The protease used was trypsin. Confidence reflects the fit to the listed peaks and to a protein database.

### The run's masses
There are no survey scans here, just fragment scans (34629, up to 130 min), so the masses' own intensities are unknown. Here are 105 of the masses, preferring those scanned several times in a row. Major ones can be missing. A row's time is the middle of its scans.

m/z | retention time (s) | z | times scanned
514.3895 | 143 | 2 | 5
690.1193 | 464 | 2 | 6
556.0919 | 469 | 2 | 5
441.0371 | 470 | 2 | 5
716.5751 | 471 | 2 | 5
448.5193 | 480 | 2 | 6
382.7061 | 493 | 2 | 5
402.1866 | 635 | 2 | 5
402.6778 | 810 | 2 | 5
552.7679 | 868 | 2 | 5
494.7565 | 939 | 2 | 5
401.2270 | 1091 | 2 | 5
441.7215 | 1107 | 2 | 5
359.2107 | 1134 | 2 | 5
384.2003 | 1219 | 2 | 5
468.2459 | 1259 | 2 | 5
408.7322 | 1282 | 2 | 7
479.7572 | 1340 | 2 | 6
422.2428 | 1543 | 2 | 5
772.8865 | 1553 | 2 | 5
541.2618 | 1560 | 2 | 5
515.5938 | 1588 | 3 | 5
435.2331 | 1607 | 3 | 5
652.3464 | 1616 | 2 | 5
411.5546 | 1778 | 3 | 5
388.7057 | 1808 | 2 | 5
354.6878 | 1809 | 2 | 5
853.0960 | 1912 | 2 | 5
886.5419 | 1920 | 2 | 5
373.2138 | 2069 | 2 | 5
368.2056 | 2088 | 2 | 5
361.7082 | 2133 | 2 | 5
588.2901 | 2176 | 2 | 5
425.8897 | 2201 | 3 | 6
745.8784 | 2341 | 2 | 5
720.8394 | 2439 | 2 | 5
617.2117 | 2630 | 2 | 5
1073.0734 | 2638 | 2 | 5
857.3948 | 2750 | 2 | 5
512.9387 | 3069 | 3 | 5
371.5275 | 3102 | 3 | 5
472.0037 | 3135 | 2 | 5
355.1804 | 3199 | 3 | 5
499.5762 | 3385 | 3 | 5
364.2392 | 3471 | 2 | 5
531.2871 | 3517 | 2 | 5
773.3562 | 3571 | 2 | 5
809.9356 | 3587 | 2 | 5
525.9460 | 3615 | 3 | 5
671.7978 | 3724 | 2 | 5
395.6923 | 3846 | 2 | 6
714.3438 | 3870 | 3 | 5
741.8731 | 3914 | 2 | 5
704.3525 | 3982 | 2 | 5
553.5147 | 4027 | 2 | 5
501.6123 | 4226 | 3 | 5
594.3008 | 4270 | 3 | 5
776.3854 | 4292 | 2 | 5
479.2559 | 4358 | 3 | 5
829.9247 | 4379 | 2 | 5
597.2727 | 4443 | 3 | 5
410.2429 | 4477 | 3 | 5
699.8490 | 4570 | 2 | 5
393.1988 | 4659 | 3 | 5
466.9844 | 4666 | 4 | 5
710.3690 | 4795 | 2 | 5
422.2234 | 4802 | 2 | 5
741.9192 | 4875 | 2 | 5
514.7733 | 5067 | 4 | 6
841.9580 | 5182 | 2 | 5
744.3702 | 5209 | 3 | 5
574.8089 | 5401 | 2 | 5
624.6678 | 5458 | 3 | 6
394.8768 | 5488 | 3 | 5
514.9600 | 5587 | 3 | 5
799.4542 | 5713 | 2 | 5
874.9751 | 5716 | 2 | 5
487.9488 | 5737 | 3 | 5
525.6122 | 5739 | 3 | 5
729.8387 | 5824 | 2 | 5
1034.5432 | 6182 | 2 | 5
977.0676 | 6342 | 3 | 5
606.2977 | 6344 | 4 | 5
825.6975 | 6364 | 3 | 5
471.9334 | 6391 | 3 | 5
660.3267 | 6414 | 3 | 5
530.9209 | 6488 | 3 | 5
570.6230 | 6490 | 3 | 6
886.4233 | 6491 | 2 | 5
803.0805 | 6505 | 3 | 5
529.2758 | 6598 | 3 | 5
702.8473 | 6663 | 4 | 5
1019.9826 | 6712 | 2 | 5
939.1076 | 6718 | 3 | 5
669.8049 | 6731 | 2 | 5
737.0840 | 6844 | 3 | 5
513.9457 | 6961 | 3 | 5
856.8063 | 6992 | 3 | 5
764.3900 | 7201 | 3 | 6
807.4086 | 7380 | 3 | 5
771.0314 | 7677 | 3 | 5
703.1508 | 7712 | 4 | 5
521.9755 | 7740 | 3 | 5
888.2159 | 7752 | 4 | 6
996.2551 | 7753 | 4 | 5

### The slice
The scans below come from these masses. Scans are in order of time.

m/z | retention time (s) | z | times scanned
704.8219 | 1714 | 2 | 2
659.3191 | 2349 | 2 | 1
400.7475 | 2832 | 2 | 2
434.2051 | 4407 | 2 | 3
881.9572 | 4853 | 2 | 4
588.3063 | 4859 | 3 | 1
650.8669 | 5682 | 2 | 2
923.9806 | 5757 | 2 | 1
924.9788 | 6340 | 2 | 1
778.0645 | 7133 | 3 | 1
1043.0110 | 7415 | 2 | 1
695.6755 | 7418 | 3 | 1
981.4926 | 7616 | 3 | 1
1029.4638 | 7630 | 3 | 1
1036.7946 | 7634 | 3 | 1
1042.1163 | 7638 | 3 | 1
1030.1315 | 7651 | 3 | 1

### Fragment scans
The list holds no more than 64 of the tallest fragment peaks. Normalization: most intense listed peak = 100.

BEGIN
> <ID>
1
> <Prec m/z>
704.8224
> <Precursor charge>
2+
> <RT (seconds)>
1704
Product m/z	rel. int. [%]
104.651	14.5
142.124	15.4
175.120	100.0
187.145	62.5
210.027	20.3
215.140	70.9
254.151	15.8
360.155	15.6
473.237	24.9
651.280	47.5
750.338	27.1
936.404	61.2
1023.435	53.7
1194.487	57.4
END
Likeliest peptide: LTGNSGEVEC[Carbamidomethyl]NTK
Confidence: 0.90
Peaks accounted for: a2 187.145; b2 215.140; b3-H2O 254.151; b5 473.237; y5 651.280; y6 750.338; y8 936.404; y9 1023.435; y11 1194.487

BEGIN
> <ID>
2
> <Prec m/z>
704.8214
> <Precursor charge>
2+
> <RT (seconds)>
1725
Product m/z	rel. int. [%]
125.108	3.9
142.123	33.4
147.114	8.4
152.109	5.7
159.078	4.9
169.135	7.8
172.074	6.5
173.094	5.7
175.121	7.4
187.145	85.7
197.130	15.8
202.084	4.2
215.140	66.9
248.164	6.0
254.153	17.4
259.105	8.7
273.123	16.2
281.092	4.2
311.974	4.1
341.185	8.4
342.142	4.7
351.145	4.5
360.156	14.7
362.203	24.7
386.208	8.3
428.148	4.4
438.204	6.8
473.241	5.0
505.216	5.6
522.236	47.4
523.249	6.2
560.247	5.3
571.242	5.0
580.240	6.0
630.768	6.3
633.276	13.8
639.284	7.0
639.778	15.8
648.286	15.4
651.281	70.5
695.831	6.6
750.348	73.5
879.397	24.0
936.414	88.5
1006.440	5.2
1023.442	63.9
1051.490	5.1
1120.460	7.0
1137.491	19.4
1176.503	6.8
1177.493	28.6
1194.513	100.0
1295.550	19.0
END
The same precursor as scan 1 and at about the same time. Recurring here: scan 1's b2, b5, y5, y6, y8, y9 and y11.
Likeliest peptide: LTGNSGEVEC[Carbamidomethyl]NTK
Confidence: 0.99
Peaks accounted for: y1 147.114; int TG 159.078; int GN 172.074; a2 187.145; b2-H2O 197.130; int NS 202.084; b2 215.140; y2 248.164; b3-H2O 254.153; int GNS 259.105; int TGN 273.123; int TGNS 360.156; y3 362.203; b4 386.208; b5 473.241; y4-NH3 505.216; y4 522.236; y10-H2O^2 560.247; y5-H2O 633.276; y12-H2O^2 639.284; y12-NH3^2 639.778; y12^2 648.286; y5 651.281; precursor-H2O^2 695.831; y6 750.348; y7 879.397; y8 936.414; y9-NH3 1006.440; y9 1023.442; y10-NH3 1120.460; y10 1137.491; y11-H2O 1176.503; y11-NH3 1177.493; y11 1194.513; y12 1295.550

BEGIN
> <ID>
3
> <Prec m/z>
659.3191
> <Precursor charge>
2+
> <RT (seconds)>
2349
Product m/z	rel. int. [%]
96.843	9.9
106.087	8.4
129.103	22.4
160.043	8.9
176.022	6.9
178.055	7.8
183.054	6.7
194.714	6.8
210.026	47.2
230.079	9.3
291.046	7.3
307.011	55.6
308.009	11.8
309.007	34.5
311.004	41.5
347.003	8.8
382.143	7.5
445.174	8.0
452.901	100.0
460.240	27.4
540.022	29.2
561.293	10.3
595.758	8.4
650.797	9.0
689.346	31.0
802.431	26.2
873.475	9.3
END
Likeliest peptide: NDNTALGATPSEK
Confidence: 0.99
Peaks accounted for: y1-H2O 129.103; b2 230.079; b4 445.174; y4 460.240; y5 561.293; precursor-NH3^2 650.797; y7 689.346; y8 802.431; y9 873.475

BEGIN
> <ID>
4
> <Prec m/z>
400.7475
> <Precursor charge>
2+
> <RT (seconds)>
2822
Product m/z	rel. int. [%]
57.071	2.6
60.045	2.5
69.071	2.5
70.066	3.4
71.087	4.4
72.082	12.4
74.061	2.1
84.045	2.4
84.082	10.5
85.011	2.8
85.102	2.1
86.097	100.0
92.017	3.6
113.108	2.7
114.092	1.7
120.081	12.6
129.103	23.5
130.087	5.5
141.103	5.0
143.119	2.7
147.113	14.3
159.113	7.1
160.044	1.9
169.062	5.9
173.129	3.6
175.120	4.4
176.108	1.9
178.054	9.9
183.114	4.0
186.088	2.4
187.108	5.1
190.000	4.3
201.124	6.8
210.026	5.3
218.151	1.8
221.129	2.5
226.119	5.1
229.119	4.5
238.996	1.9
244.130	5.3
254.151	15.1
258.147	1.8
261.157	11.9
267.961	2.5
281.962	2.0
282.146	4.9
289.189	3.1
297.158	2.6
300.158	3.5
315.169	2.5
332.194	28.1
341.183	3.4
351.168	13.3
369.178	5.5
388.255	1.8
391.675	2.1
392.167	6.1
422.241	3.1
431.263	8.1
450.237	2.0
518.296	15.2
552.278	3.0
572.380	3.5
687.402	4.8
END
Likeliest peptide: IDALVAAK
Confidence: 0.95
Peaks accounted for: V immonium 72.082; K-NH3 immonium 84.082; L/I immonium 86.097; y1-H2O 129.103; y1-NH3 130.087; y1 147.113; a2 201.124; y2 218.151; b2 229.119; b3-H2O 282.146; y3 289.189; b3 300.158; y4 388.255; y6 572.380; y7 687.402

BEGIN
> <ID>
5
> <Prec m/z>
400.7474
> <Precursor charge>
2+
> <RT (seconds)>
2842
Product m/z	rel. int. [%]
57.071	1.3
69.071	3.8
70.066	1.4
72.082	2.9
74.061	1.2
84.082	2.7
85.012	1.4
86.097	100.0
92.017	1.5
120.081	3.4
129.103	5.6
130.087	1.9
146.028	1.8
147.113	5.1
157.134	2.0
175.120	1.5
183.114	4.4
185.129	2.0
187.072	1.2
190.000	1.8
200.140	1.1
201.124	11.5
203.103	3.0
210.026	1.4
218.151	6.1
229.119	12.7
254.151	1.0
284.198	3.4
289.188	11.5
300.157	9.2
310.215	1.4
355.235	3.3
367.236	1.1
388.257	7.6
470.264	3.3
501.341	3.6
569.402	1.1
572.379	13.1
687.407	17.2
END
The same precursor as scan 4 and at about the same time. Shared peaks include that scan's b2, b3, y1, y2, y3, y4, y6 and y7.
Likeliest peptide: IDALVAAK
Confidence: 0.98
Peaks accounted for: V immonium 72.082; K-NH3 immonium 84.082; L/I immonium 86.097; y1-H2O 129.103; y1-NH3 130.087; y1 147.113; int AL-CO 157.134; int AL 185.129; int DA 187.072; y2-H2O 200.140; a2 201.124; y2 218.151; b2 229.119; int ALV 284.198; y3 289.188; b3 300.157; int ALVA 355.235; y4 388.257; y5 501.341; y6 572.379; y7 687.407

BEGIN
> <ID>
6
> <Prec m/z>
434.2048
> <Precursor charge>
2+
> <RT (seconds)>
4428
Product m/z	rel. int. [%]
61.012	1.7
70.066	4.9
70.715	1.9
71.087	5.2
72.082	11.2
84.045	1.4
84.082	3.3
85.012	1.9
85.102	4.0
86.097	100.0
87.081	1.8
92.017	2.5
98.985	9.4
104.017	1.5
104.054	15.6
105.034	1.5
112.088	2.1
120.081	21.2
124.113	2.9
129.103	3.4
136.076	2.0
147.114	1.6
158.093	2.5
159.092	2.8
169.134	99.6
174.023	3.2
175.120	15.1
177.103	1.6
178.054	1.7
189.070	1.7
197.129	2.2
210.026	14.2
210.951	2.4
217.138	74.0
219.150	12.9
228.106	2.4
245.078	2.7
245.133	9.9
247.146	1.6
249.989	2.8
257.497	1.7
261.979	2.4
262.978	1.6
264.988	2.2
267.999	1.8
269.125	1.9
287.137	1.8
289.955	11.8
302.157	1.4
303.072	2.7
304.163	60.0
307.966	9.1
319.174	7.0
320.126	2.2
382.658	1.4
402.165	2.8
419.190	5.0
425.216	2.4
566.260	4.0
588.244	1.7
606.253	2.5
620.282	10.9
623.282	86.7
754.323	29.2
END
Likeliest peptide: LMGFDER
Confidence: 0.99
Peaks accounted for: E-H2O immonium 84.045; L/I immonium 86.097; M immonium 104.054; R-NH3 immonium 112.088; F immonium 120.081; y1-NH3 158.093; y1 175.120; int MG 189.070; a2 217.138; int DE 245.078; b2 245.133; y2-NH3 287.137; b3 302.157; y2 304.163; int GFD 320.126; y3-NH3 402.165; y3 419.190; y4 566.260; y5-NH3 606.253; y5 623.282; y6 754.323

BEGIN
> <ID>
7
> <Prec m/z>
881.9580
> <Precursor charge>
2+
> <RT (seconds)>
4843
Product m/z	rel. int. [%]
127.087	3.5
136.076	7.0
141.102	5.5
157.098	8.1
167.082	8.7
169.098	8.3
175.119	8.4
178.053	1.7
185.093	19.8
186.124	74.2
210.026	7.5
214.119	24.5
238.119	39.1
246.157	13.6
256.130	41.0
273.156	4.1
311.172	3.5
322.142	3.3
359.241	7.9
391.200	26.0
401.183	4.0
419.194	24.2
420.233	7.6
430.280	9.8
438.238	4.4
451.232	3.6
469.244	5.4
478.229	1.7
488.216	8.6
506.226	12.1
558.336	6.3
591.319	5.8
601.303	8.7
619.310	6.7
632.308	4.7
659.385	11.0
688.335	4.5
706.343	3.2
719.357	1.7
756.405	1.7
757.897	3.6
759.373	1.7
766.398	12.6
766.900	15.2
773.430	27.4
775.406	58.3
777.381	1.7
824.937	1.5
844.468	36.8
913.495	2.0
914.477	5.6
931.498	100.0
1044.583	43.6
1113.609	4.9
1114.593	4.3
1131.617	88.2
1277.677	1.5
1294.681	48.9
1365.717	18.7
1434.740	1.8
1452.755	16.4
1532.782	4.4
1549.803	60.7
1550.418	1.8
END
Likeliest peptide: NVPSAYSLSANTQALAR
Confidence: 0.99
Peaks accounted for: Y immonium 136.076; int PS-CO 157.098; int PS-H2O 167.082; y1 175.119; int PS 185.093; a2 186.124; b2 214.119; int PSA-H2O 238.119; y2 246.157; int PSA 256.130; b3 311.172; int SAY 322.142; y3 359.241; int PSAY 419.194; y4 430.280; b5-H2O 451.232; b5 469.244; int PSAYS 506.226; y5 558.336; int PSAYSL 619.310; b6 632.308; y6 659.385; y7-NH3 756.405; y15-H2O^2 766.398; y15-H2O^2 13C 766.900; y7 773.430; y15^2 775.406; y16^2 824.937; y8 844.468; y9-H2O 913.495; y9-NH3 914.477; y9 931.498; y10 1044.583; y11-H2O 1113.609; y11-NH3 1114.593; y11 1131.617; y12 1294.681; y13 1365.717; y14-H2O 1434.740; y14 1452.755; y15-NH3 1532.782; y15 1549.803

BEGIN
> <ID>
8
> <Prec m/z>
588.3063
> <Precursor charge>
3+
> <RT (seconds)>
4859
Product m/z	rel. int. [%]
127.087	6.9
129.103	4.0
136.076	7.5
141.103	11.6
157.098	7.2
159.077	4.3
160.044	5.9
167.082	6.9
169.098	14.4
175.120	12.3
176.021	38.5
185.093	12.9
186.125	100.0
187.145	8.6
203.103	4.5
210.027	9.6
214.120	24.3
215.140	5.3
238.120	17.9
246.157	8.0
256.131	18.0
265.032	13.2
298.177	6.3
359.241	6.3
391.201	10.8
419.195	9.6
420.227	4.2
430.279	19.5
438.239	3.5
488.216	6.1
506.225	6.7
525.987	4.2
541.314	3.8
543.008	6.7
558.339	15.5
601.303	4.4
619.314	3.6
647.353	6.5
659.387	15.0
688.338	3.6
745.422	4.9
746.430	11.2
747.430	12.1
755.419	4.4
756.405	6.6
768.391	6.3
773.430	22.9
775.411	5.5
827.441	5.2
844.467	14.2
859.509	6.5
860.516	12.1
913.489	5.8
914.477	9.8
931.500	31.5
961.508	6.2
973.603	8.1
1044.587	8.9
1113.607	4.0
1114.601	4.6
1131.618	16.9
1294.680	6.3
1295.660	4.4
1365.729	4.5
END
The same neutral mass as scan 7, at another charge and at about the same time. Recurring here: scan 7's y7, y8, y9, y10, y11, y12, y13 and y15^2.
Likeliest peptide: NVPSAYSLSANTQALAR
Confidence: 0.99
Peaks accounted for: Y immonium 136.076; int PS-CO 157.098; int SA 159.077; int PS-H2O 167.082; y1 175.120; int PS 185.093; a2 186.125; b2 214.120; int PSA-H2O 238.120; y2 246.157; int PSA 256.131; y3 359.241; int PSAY 419.195; y4 430.279; int PSAYS 506.225; y5-NH3 541.314; y5 558.339; int PSAYSL 619.314; y6 659.387; y7-H2O 755.419; y7-NH3 756.405; y7 773.430; y15^2 775.411; y8-NH3 827.441; y8 844.467; y9-H2O 913.489; y9-NH3 914.477; y9 931.500; y10 1044.587; y11-H2O 1113.607; y11-NH3 1114.601; y11 1131.618; y12 1294.680; y13 1365.729

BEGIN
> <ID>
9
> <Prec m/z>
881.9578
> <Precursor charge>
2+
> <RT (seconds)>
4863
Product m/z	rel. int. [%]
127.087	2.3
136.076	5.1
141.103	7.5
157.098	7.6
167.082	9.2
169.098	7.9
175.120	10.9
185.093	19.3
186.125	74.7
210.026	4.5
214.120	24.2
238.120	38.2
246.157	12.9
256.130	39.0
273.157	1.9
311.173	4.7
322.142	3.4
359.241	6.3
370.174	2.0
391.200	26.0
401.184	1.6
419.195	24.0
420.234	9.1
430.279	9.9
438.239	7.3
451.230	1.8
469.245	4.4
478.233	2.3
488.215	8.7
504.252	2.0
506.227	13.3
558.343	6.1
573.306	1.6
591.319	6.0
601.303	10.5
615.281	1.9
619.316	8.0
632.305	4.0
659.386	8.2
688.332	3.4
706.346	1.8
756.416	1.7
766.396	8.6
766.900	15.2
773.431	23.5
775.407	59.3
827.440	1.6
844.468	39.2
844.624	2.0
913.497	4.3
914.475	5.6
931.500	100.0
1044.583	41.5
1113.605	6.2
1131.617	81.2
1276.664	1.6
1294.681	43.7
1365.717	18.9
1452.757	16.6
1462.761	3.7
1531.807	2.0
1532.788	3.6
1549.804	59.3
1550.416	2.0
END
The same precursor as scan 7 and at about the same time. Recurring here: that scan's y9, y10, y11, y12, y13, y14, y15 and y15^2.
Likeliest peptide: NVPSAYSLSANTQALAR
Confidence: 0.99
Peaks accounted for: Y immonium 136.076; int PS-CO 157.098; int PS-H2O 167.082; y1 175.120; int PS 185.093; a2 186.125; b2 214.120; int PSA-H2O 238.120; y2 246.157; int PSA 256.130; b3 311.173; int SAY 322.142; y3 359.241; int PSAY 419.195; y4 430.279; b5-H2O 451.230; b5 469.245; int PSAYS 506.227; y5 558.343; b6-NH3 615.281; int PSAYSL 619.316; b6 632.305; y6 659.386; y15-H2O^2 766.396; y15-NH3^2 766.900; y7 773.431; y15^2 775.407; y8-NH3 827.440; y8 844.468; y9-H2O 913.497; y9-NH3 914.475; y9 931.500; y10 1044.583; y11-H2O 1113.605; y11 1131.617; y12-H2O 1276.664; y12 1294.681; y13 1365.717; y14 1452.757; y15-H2O 1531.807; y15-NH3 1532.788; y15 1549.804

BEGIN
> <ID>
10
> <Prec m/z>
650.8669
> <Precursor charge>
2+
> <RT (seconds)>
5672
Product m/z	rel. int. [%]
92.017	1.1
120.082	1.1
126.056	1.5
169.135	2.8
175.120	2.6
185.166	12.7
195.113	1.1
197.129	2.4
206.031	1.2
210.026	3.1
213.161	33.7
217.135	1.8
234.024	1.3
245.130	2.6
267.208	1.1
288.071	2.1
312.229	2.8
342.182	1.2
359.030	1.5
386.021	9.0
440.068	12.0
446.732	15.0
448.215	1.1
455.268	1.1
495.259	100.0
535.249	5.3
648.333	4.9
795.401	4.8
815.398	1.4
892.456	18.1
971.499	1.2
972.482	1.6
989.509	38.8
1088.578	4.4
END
Likeliest peptide: VLVPPFISSGER
Confidence: 0.99
Peaks accounted for: F immonium 120.082; int VP-CO 169.135; y1 175.120; a2 185.166; int PP 195.113; int VP 197.129; b2 213.161; int PF-CO 217.135; int PF 245.130; b3 312.229; int PPF 342.182; y8^2 446.732; y4 448.215; int PPFI 455.268; y9^2 495.259; y5 535.249; y6 648.333; y7 795.401; y8 892.456; y9-H2O 971.499; y9-NH3 972.482; y9 989.509; y10 1088.578

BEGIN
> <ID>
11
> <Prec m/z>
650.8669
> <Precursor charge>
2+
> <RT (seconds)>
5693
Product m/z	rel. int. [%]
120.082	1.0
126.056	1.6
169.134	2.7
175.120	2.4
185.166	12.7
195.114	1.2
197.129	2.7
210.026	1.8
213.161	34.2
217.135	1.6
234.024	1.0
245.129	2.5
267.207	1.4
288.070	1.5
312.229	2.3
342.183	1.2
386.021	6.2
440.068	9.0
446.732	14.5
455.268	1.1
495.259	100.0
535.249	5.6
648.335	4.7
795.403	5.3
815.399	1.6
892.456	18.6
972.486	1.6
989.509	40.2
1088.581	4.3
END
Same precursor as scan 10 and at about the same time. Shared peaks include scan 10's y5, y6, y7, y8, y8^2, y9, y9^2 and y10.
Likeliest peptide: VLVPPFISSGER
Confidence: 0.99
Peaks accounted for: F immonium 120.082; int VP-CO 169.134; y1 175.120; a2 185.166; int PP 195.114; int VP 197.129; b2 213.161; int PF-CO 217.135; int PF 245.129; b3 312.229; int PPF 342.183; y8^2 446.732; int PPFI 455.268; y9^2 495.259; y5 535.249; y6 648.335; y7 795.403; y8 892.456; y9-NH3 972.486; y9 989.509; y10 1088.581

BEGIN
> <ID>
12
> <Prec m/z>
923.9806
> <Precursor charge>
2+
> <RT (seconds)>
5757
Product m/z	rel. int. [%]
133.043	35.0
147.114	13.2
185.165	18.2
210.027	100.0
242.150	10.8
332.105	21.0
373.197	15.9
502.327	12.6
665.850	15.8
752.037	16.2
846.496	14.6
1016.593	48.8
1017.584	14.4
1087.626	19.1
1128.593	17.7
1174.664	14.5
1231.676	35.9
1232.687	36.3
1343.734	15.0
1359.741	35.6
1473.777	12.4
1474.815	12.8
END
Likeliest peptide: LVC[Carbamidomethyl]NGAGSAGIAC[Carbamidomethyl]IELIK picked at isotope +1
Confidence: 0.85
Alternatives: anything else (prob. 0.15)
Peaks accounted for: C(cam) immonium 133.043; y1 147.114; a2 185.165; int AGI 242.150; int C[Carbamidomethyl]NG 332.105; b3 373.197; y4 502.327; y7 846.496; y9 1016.593; y10 1087.626; y11 1174.664; y12 1231.676; y12 13C 1232.687; y14 1359.741; y15 1473.777

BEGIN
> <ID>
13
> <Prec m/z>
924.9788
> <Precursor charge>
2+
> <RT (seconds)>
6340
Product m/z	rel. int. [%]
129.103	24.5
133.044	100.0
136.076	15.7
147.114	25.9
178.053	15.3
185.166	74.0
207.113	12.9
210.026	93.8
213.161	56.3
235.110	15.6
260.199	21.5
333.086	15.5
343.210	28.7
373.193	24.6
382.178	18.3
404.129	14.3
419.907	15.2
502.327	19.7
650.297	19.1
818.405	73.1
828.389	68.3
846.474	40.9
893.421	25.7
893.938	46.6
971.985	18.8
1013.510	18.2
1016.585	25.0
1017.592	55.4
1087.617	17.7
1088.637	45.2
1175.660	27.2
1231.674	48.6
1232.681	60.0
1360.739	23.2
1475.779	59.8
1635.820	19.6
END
Likeliest peptide: LVC[Carbamidomethyl]N[Deamidated]GAGSAGIAC[Carbamidomethyl]IELIK picked at isotope +2
Confidence: 0.90
Peaks accounted for: y1-H2O 129.103; C(cam) immonium 133.044; y1 147.114; a2 185.166; b2 213.161; y2 260.199; int C[Carbamidomethyl]N[Deamidated]G 333.086; b3 373.193; int C[Carbamidomethyl]N[Deamidated]GA 404.129; y4 502.327; y7 846.474; y9 1016.585; y9 13C 1017.592; y10 1087.617; y12 1231.674; y12 13C 1232.681

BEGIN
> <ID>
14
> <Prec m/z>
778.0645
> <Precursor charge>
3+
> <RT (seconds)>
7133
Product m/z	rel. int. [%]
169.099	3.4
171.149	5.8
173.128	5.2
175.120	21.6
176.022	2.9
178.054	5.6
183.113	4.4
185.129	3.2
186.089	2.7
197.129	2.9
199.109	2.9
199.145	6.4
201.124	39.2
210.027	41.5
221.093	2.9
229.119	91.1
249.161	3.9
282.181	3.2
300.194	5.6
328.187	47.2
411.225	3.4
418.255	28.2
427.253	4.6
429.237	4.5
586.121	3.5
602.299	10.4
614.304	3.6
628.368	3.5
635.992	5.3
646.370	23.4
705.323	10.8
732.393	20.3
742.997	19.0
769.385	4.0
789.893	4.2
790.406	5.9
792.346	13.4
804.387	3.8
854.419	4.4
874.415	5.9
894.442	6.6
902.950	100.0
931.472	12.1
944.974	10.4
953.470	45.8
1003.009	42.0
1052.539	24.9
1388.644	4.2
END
Likeliest peptide: VEVVTPEDYVGDVIGDLNSRR
Confidence: 0.90
Peaks accounted for: int VV-CO 171.149; y1 175.120; int TP 199.109; int VV 199.145; a2 201.124; b2 229.119; a3 300.194; b3 328.187; y3 418.255; b4 427.253; int EVVT 429.237; y13^2 732.393; y14^2 789.893; y15^2 854.419; y16-NH3^2 894.442; y16^2 902.950; y17-NH3^2 944.974; y17^2 953.470; y18^2 1003.009; y19^2 1052.539

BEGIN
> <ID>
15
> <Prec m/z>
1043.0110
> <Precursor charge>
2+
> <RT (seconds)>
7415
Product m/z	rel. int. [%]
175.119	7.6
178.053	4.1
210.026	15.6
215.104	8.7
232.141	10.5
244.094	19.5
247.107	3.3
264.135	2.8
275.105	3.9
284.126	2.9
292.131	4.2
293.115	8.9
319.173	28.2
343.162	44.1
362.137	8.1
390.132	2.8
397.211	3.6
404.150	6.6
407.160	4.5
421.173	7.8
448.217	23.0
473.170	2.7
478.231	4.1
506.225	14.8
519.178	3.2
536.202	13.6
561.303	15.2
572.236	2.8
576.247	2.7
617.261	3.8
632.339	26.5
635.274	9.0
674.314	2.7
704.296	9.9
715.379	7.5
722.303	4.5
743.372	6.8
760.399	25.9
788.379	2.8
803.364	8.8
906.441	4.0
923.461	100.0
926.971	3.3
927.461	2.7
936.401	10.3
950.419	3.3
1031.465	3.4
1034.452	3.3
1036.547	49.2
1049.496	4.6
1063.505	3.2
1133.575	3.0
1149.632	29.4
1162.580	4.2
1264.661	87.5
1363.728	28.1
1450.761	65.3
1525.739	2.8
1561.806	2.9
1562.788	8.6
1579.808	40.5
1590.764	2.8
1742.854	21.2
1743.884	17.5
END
Likeliest peptide: VDQYESVDLIYQALESGR
Confidence: 0.99
Peaks accounted for: y1 175.119; b2 215.104; y2 232.141; int DQ 244.094; int QY-CO 264.135; int YE-H2O 275.105; int QY 292.131; int YE 293.115; y3 319.173; b3 343.162; int DQY 407.160; int QYE 421.173; y4 448.217; a4 478.231; b4 506.225; int DQYE 536.202; y5 561.303; b5-H2O 617.261; y6 632.339; b5 635.274; b6-H2O 704.296; b6 722.303; y7-NH3 743.372; y7 760.399; b7-H2O 803.364; y8-NH3 906.441; y8 923.461; y16-H2O^2 926.971; y16-NH3^2 927.461; b8 936.401; b9-H2O 1031.465; y9 1036.547; y10 1149.632; b10 1162.580; y11 1264.661; y12 1363.728; y13 1450.761; y14-H2O 1561.806; y14-NH3 1562.788; y14 1579.808; y15 1742.854

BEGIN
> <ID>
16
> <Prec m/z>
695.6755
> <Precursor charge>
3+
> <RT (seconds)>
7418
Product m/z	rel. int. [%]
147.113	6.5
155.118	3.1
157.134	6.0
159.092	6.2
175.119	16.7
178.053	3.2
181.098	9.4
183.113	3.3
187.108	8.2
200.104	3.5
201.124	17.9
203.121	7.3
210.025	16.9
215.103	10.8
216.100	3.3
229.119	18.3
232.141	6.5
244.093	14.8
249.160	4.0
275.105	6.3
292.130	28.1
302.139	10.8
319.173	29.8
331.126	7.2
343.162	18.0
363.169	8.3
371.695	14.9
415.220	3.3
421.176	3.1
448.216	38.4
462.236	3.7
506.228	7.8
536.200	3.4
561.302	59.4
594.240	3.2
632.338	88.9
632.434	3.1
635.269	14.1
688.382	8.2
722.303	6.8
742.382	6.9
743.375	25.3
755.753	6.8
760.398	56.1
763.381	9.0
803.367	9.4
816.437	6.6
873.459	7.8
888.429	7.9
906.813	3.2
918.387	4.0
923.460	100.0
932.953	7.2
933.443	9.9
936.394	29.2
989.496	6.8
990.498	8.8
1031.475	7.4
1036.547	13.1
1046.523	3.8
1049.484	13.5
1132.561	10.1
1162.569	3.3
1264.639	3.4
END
The same neutral mass as scan 15, in a different charge state and at about the same time. Shared peaks include scan 15's y2, y3, y4, y5, y6, y7, y8 and y9.
Likeliest peptide: VDQYESVDLIYQALESGR
Confidence: 0.99
Peaks accounted for: y1 175.119; a2 187.108; int QA 200.104; int DL-CO 201.124; b2 215.103; y4-NH3^2 216.100; int DL 229.119; y2 232.141; int DQ 244.093; int QY 292.130; y3 319.173; b3 343.162; int YQA 363.169; y7-H2O^2 371.695; int SVDL 415.220; int QYE 421.176; y4 448.216; y8^2 462.236; b4 506.228; int DQYE 536.200; y5 561.302; y6 632.338; b5 635.269; b6 722.303; y7-H2O 742.382; y7-NH3 743.375; y7 760.398; b7-H2O 803.367; b8-H2O 918.387; y8 923.460; b8 936.394; b9-H2O 1031.475; y9 1036.547; b9 1049.484; b10 1162.569

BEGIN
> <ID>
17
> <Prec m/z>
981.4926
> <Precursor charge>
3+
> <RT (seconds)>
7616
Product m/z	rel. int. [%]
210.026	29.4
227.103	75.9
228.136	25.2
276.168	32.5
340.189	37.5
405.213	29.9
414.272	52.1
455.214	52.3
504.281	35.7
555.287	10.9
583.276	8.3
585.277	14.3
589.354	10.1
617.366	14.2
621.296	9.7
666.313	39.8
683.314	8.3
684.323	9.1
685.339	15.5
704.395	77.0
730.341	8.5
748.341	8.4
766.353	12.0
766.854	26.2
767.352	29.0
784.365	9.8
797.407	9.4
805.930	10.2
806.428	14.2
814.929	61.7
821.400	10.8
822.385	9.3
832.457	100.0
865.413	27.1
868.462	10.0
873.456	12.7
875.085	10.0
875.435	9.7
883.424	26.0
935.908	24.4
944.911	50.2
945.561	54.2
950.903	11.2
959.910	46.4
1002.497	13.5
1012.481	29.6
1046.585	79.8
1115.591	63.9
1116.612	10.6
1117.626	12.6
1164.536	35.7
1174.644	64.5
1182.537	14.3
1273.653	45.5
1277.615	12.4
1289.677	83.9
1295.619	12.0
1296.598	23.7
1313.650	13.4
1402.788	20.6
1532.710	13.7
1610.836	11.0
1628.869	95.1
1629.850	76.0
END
Likeliest peptide: YTFGDVTVESTIPEIDGATLQSLVETR picked at isotope +1
Confidence: 0.99
Peaks accounted for: int PE 227.103; y2 276.168; int IPE 340.189; y3 405.213; int PEID 455.214; y4 504.281; int PEIDGA 583.276; y5 617.366; b6 683.314; b6 13C 684.323; y6 704.395; b7-H2O 766.353; b7-H2O 13C 767.352; b7 784.365; y15-H2O^2 805.930; y15-NH3^2 806.428; y15^2 814.929; y7 832.457; b8-H2O 865.413; b8 883.424; b9 1012.481; y9 1046.585; y10 1117.626; y11 1174.644; b11-H2O 1182.537; y12 1289.677; b12-H2O 1295.619; b12 1313.650; y13 1402.788; y15-H2O 1610.836; y15 1628.869

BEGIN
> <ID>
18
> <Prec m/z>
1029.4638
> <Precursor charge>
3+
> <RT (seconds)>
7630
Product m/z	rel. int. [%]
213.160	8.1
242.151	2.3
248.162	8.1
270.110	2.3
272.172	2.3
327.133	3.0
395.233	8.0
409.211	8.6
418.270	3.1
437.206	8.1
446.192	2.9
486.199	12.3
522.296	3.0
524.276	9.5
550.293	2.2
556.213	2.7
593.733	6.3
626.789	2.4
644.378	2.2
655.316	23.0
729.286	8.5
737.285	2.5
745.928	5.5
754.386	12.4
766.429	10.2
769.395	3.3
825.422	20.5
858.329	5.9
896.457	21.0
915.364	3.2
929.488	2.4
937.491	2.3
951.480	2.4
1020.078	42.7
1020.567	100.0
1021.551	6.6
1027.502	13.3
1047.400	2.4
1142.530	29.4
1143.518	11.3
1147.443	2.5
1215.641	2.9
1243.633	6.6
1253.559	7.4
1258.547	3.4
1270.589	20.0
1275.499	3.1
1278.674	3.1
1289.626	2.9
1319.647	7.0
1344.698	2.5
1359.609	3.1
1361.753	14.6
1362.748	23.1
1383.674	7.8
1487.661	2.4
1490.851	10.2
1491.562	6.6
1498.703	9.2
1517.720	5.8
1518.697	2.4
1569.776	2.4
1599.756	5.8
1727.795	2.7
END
Likeliest peptide: LVPSWDAGDEGMTGATDLQDMAAVMEFTK
Confidence: 0.99
Peaks accounted for: b2 213.160; int AAV 242.151; y2 248.162; y3 395.233; int PSWD 486.199; y4 524.276; y11-H2O^2 626.789; y5 655.316; y6 754.386; b7 769.395; y7 825.422; y8 896.457; y9 1027.502; y10 1142.530; y11-NH3 1253.559; b12 1258.547; y11 1270.589; b13 1359.609; y12 1383.674; b15 1487.661; y13 1498.703; y14 1599.756; y16 1727.795

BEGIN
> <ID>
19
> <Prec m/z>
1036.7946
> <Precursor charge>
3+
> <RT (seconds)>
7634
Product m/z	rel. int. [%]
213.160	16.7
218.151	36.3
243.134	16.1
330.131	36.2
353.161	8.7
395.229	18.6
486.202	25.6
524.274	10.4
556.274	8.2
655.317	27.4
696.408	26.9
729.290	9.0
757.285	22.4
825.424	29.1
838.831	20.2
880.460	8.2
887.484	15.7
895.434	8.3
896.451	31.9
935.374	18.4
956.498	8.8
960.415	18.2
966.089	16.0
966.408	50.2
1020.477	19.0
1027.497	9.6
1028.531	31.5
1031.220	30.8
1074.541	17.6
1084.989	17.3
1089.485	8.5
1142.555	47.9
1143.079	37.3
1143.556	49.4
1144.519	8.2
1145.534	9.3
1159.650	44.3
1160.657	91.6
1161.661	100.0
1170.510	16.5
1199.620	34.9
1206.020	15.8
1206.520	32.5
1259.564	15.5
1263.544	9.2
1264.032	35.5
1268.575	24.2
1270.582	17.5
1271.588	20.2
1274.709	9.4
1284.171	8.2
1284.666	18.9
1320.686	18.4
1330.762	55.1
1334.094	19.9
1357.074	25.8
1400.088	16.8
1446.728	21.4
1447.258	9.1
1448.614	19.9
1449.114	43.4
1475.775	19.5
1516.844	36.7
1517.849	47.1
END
Likeliest peptide: LVPSWDAGDEGMTGATDLQDMAAVMEFTK plus a sodium ion in place of a proton (+21.982 Da), site not determined
Confidence: 0.40
Alternatives: anything else (prob. 0.60)
Peaks accounted for: b2 213.160; y3 395.229; y4 524.274; y5 655.317; y7 825.424; y8 896.451; y9 1027.497; y22^2 1170.510; y23^2 1206.020; y23^2 13C 1206.520; y24^2 1263.544; y11 1270.582; y11 13C 1271.588; y26^2 1400.088; y27^2 1448.614; y27^2 13C 1449.114

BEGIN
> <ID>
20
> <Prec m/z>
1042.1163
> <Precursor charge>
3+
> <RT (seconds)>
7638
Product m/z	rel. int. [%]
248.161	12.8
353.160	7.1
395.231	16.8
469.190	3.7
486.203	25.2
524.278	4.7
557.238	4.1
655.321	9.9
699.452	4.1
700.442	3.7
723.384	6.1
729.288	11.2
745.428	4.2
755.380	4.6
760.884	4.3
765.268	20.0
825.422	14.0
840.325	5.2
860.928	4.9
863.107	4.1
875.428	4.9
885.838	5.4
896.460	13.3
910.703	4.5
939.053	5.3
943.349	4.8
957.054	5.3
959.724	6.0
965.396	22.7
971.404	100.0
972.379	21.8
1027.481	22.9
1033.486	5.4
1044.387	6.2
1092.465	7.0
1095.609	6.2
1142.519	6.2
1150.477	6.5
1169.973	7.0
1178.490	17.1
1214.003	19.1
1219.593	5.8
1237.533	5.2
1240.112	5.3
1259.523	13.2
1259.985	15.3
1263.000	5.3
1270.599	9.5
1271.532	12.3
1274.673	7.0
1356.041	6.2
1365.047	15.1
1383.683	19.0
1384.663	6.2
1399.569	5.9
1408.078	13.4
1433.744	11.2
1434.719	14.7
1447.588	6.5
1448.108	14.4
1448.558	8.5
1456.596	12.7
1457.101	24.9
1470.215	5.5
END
Against scan 18, the neutral mass is about 37.96 Da heavier. Recurring here: that scan's y4, y5, y7, y8, y9, y10, y11 and y12.
Likeliest peptide: LVPSWDAGDEGMTGATDLQDMAAVMEFTK, carrying a potassium ion in place of a proton (+37.956 Da) at an undetermined site
Confidence: 0.90
Peaks accounted for: y2 248.161; y3 395.231; int PSWD 486.203; y4 524.278; int PSWDA 557.238; y5 655.321; y7 825.422; y8 896.460; y26^3 939.053; y27^3 971.404; y9 1027.481; y20^2 1092.465; y10 1142.519; y22-NH3^2 1169.973; y22^2 1178.490; y23^2 1214.003; y24-NH3^2 1263.000; y11 1270.599; y24^2 1271.532; y25-NH3^2 1356.041; y12 1383.683; y26-NH3^2 1399.569; y26^2 1408.078; y27-H2O^2 1447.588; y27-NH3^2 1448.108; y27^2 1456.596; y27^2 13C 1457.101

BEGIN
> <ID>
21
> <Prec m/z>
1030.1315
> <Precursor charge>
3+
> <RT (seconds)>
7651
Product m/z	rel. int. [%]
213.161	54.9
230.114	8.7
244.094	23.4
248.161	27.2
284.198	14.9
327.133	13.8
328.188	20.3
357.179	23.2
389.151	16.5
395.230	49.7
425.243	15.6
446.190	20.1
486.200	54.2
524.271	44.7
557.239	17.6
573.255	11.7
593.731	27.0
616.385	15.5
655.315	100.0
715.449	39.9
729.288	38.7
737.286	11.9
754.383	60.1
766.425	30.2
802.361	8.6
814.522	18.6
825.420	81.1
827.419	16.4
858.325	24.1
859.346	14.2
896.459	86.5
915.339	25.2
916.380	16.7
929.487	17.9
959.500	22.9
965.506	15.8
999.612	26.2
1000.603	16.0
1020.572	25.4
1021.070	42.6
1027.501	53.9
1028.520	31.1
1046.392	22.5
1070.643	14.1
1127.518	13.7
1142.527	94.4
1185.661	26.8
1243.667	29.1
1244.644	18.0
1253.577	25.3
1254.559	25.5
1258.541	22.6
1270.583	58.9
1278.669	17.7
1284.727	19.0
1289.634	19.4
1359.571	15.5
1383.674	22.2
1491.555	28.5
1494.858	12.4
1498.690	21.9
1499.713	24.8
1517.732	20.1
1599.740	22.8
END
Likeliest peptide: LVPSWDAGDEGMTGATDLQDMAAVMEFTK picked at isotope +2
Confidence: 0.99
Peaks accounted for: b2 213.161; int TGA 230.114; int QD 244.094; y2 248.161; int DLQ 357.179; int DMAA 389.151; y3 395.230; int PSWD 486.200; y4 524.271; int PSWDA 557.239; y5 655.315; y6 754.383; y7 825.420; y8 896.459; y9 1027.501; b11 1127.518; y10 1142.527; b12 1258.541; y11 1270.583; y12 1383.674; y13 1498.690; y14 1599.740

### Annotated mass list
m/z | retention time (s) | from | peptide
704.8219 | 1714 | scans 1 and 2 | LTGNSGEVEC[Carbamidomethyl]NTK
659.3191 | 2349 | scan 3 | NDNTALGATPSEK
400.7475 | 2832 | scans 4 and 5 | IDALVAAK
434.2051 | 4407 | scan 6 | LMGFDER
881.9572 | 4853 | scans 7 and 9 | NVPSAYSLSANTQALAR
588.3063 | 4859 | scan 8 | NVPSAYSLSANTQALAR
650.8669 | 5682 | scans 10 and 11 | VLVPPFISSGER
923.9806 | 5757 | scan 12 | LVC[Carbamidomethyl]NGAGSAGIAC[Carbamidomethyl]IELIK picked at isotope +1
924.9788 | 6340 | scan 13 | LVC[Carbamidomethyl]N[Deamidated]GAGSAGIAC[Carbamidomethyl]IELIK picked at isotope +2
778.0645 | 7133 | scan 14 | VEVVTPEDYVGDVIGDLNSRR
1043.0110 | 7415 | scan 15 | VDQYESVDLIYQALESGR
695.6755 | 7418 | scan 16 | VDQYESVDLIYQALESGR
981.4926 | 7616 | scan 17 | YTFGDVTVESTIPEIDGATLQSLVETR picked at isotope +1
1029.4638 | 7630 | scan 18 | LVPSWDAGDEGMTGATDLQDMAAVMEFTK
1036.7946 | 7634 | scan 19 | LVPSWDAGDEGMTGATDLQDMAAVMEFTK with a sodium ion in place of a proton (+21.982 Da) (unlocalised) (only a guess)
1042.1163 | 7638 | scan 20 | LVPSWDAGDEGMTGATDLQDMAAVMEFTK with a potassium ion in place of a proton (+37.956 Da); the site is not settled
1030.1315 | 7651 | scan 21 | LVPSWDAGDEGMTGATDLQDMAAVMEFTK picked at isotope +2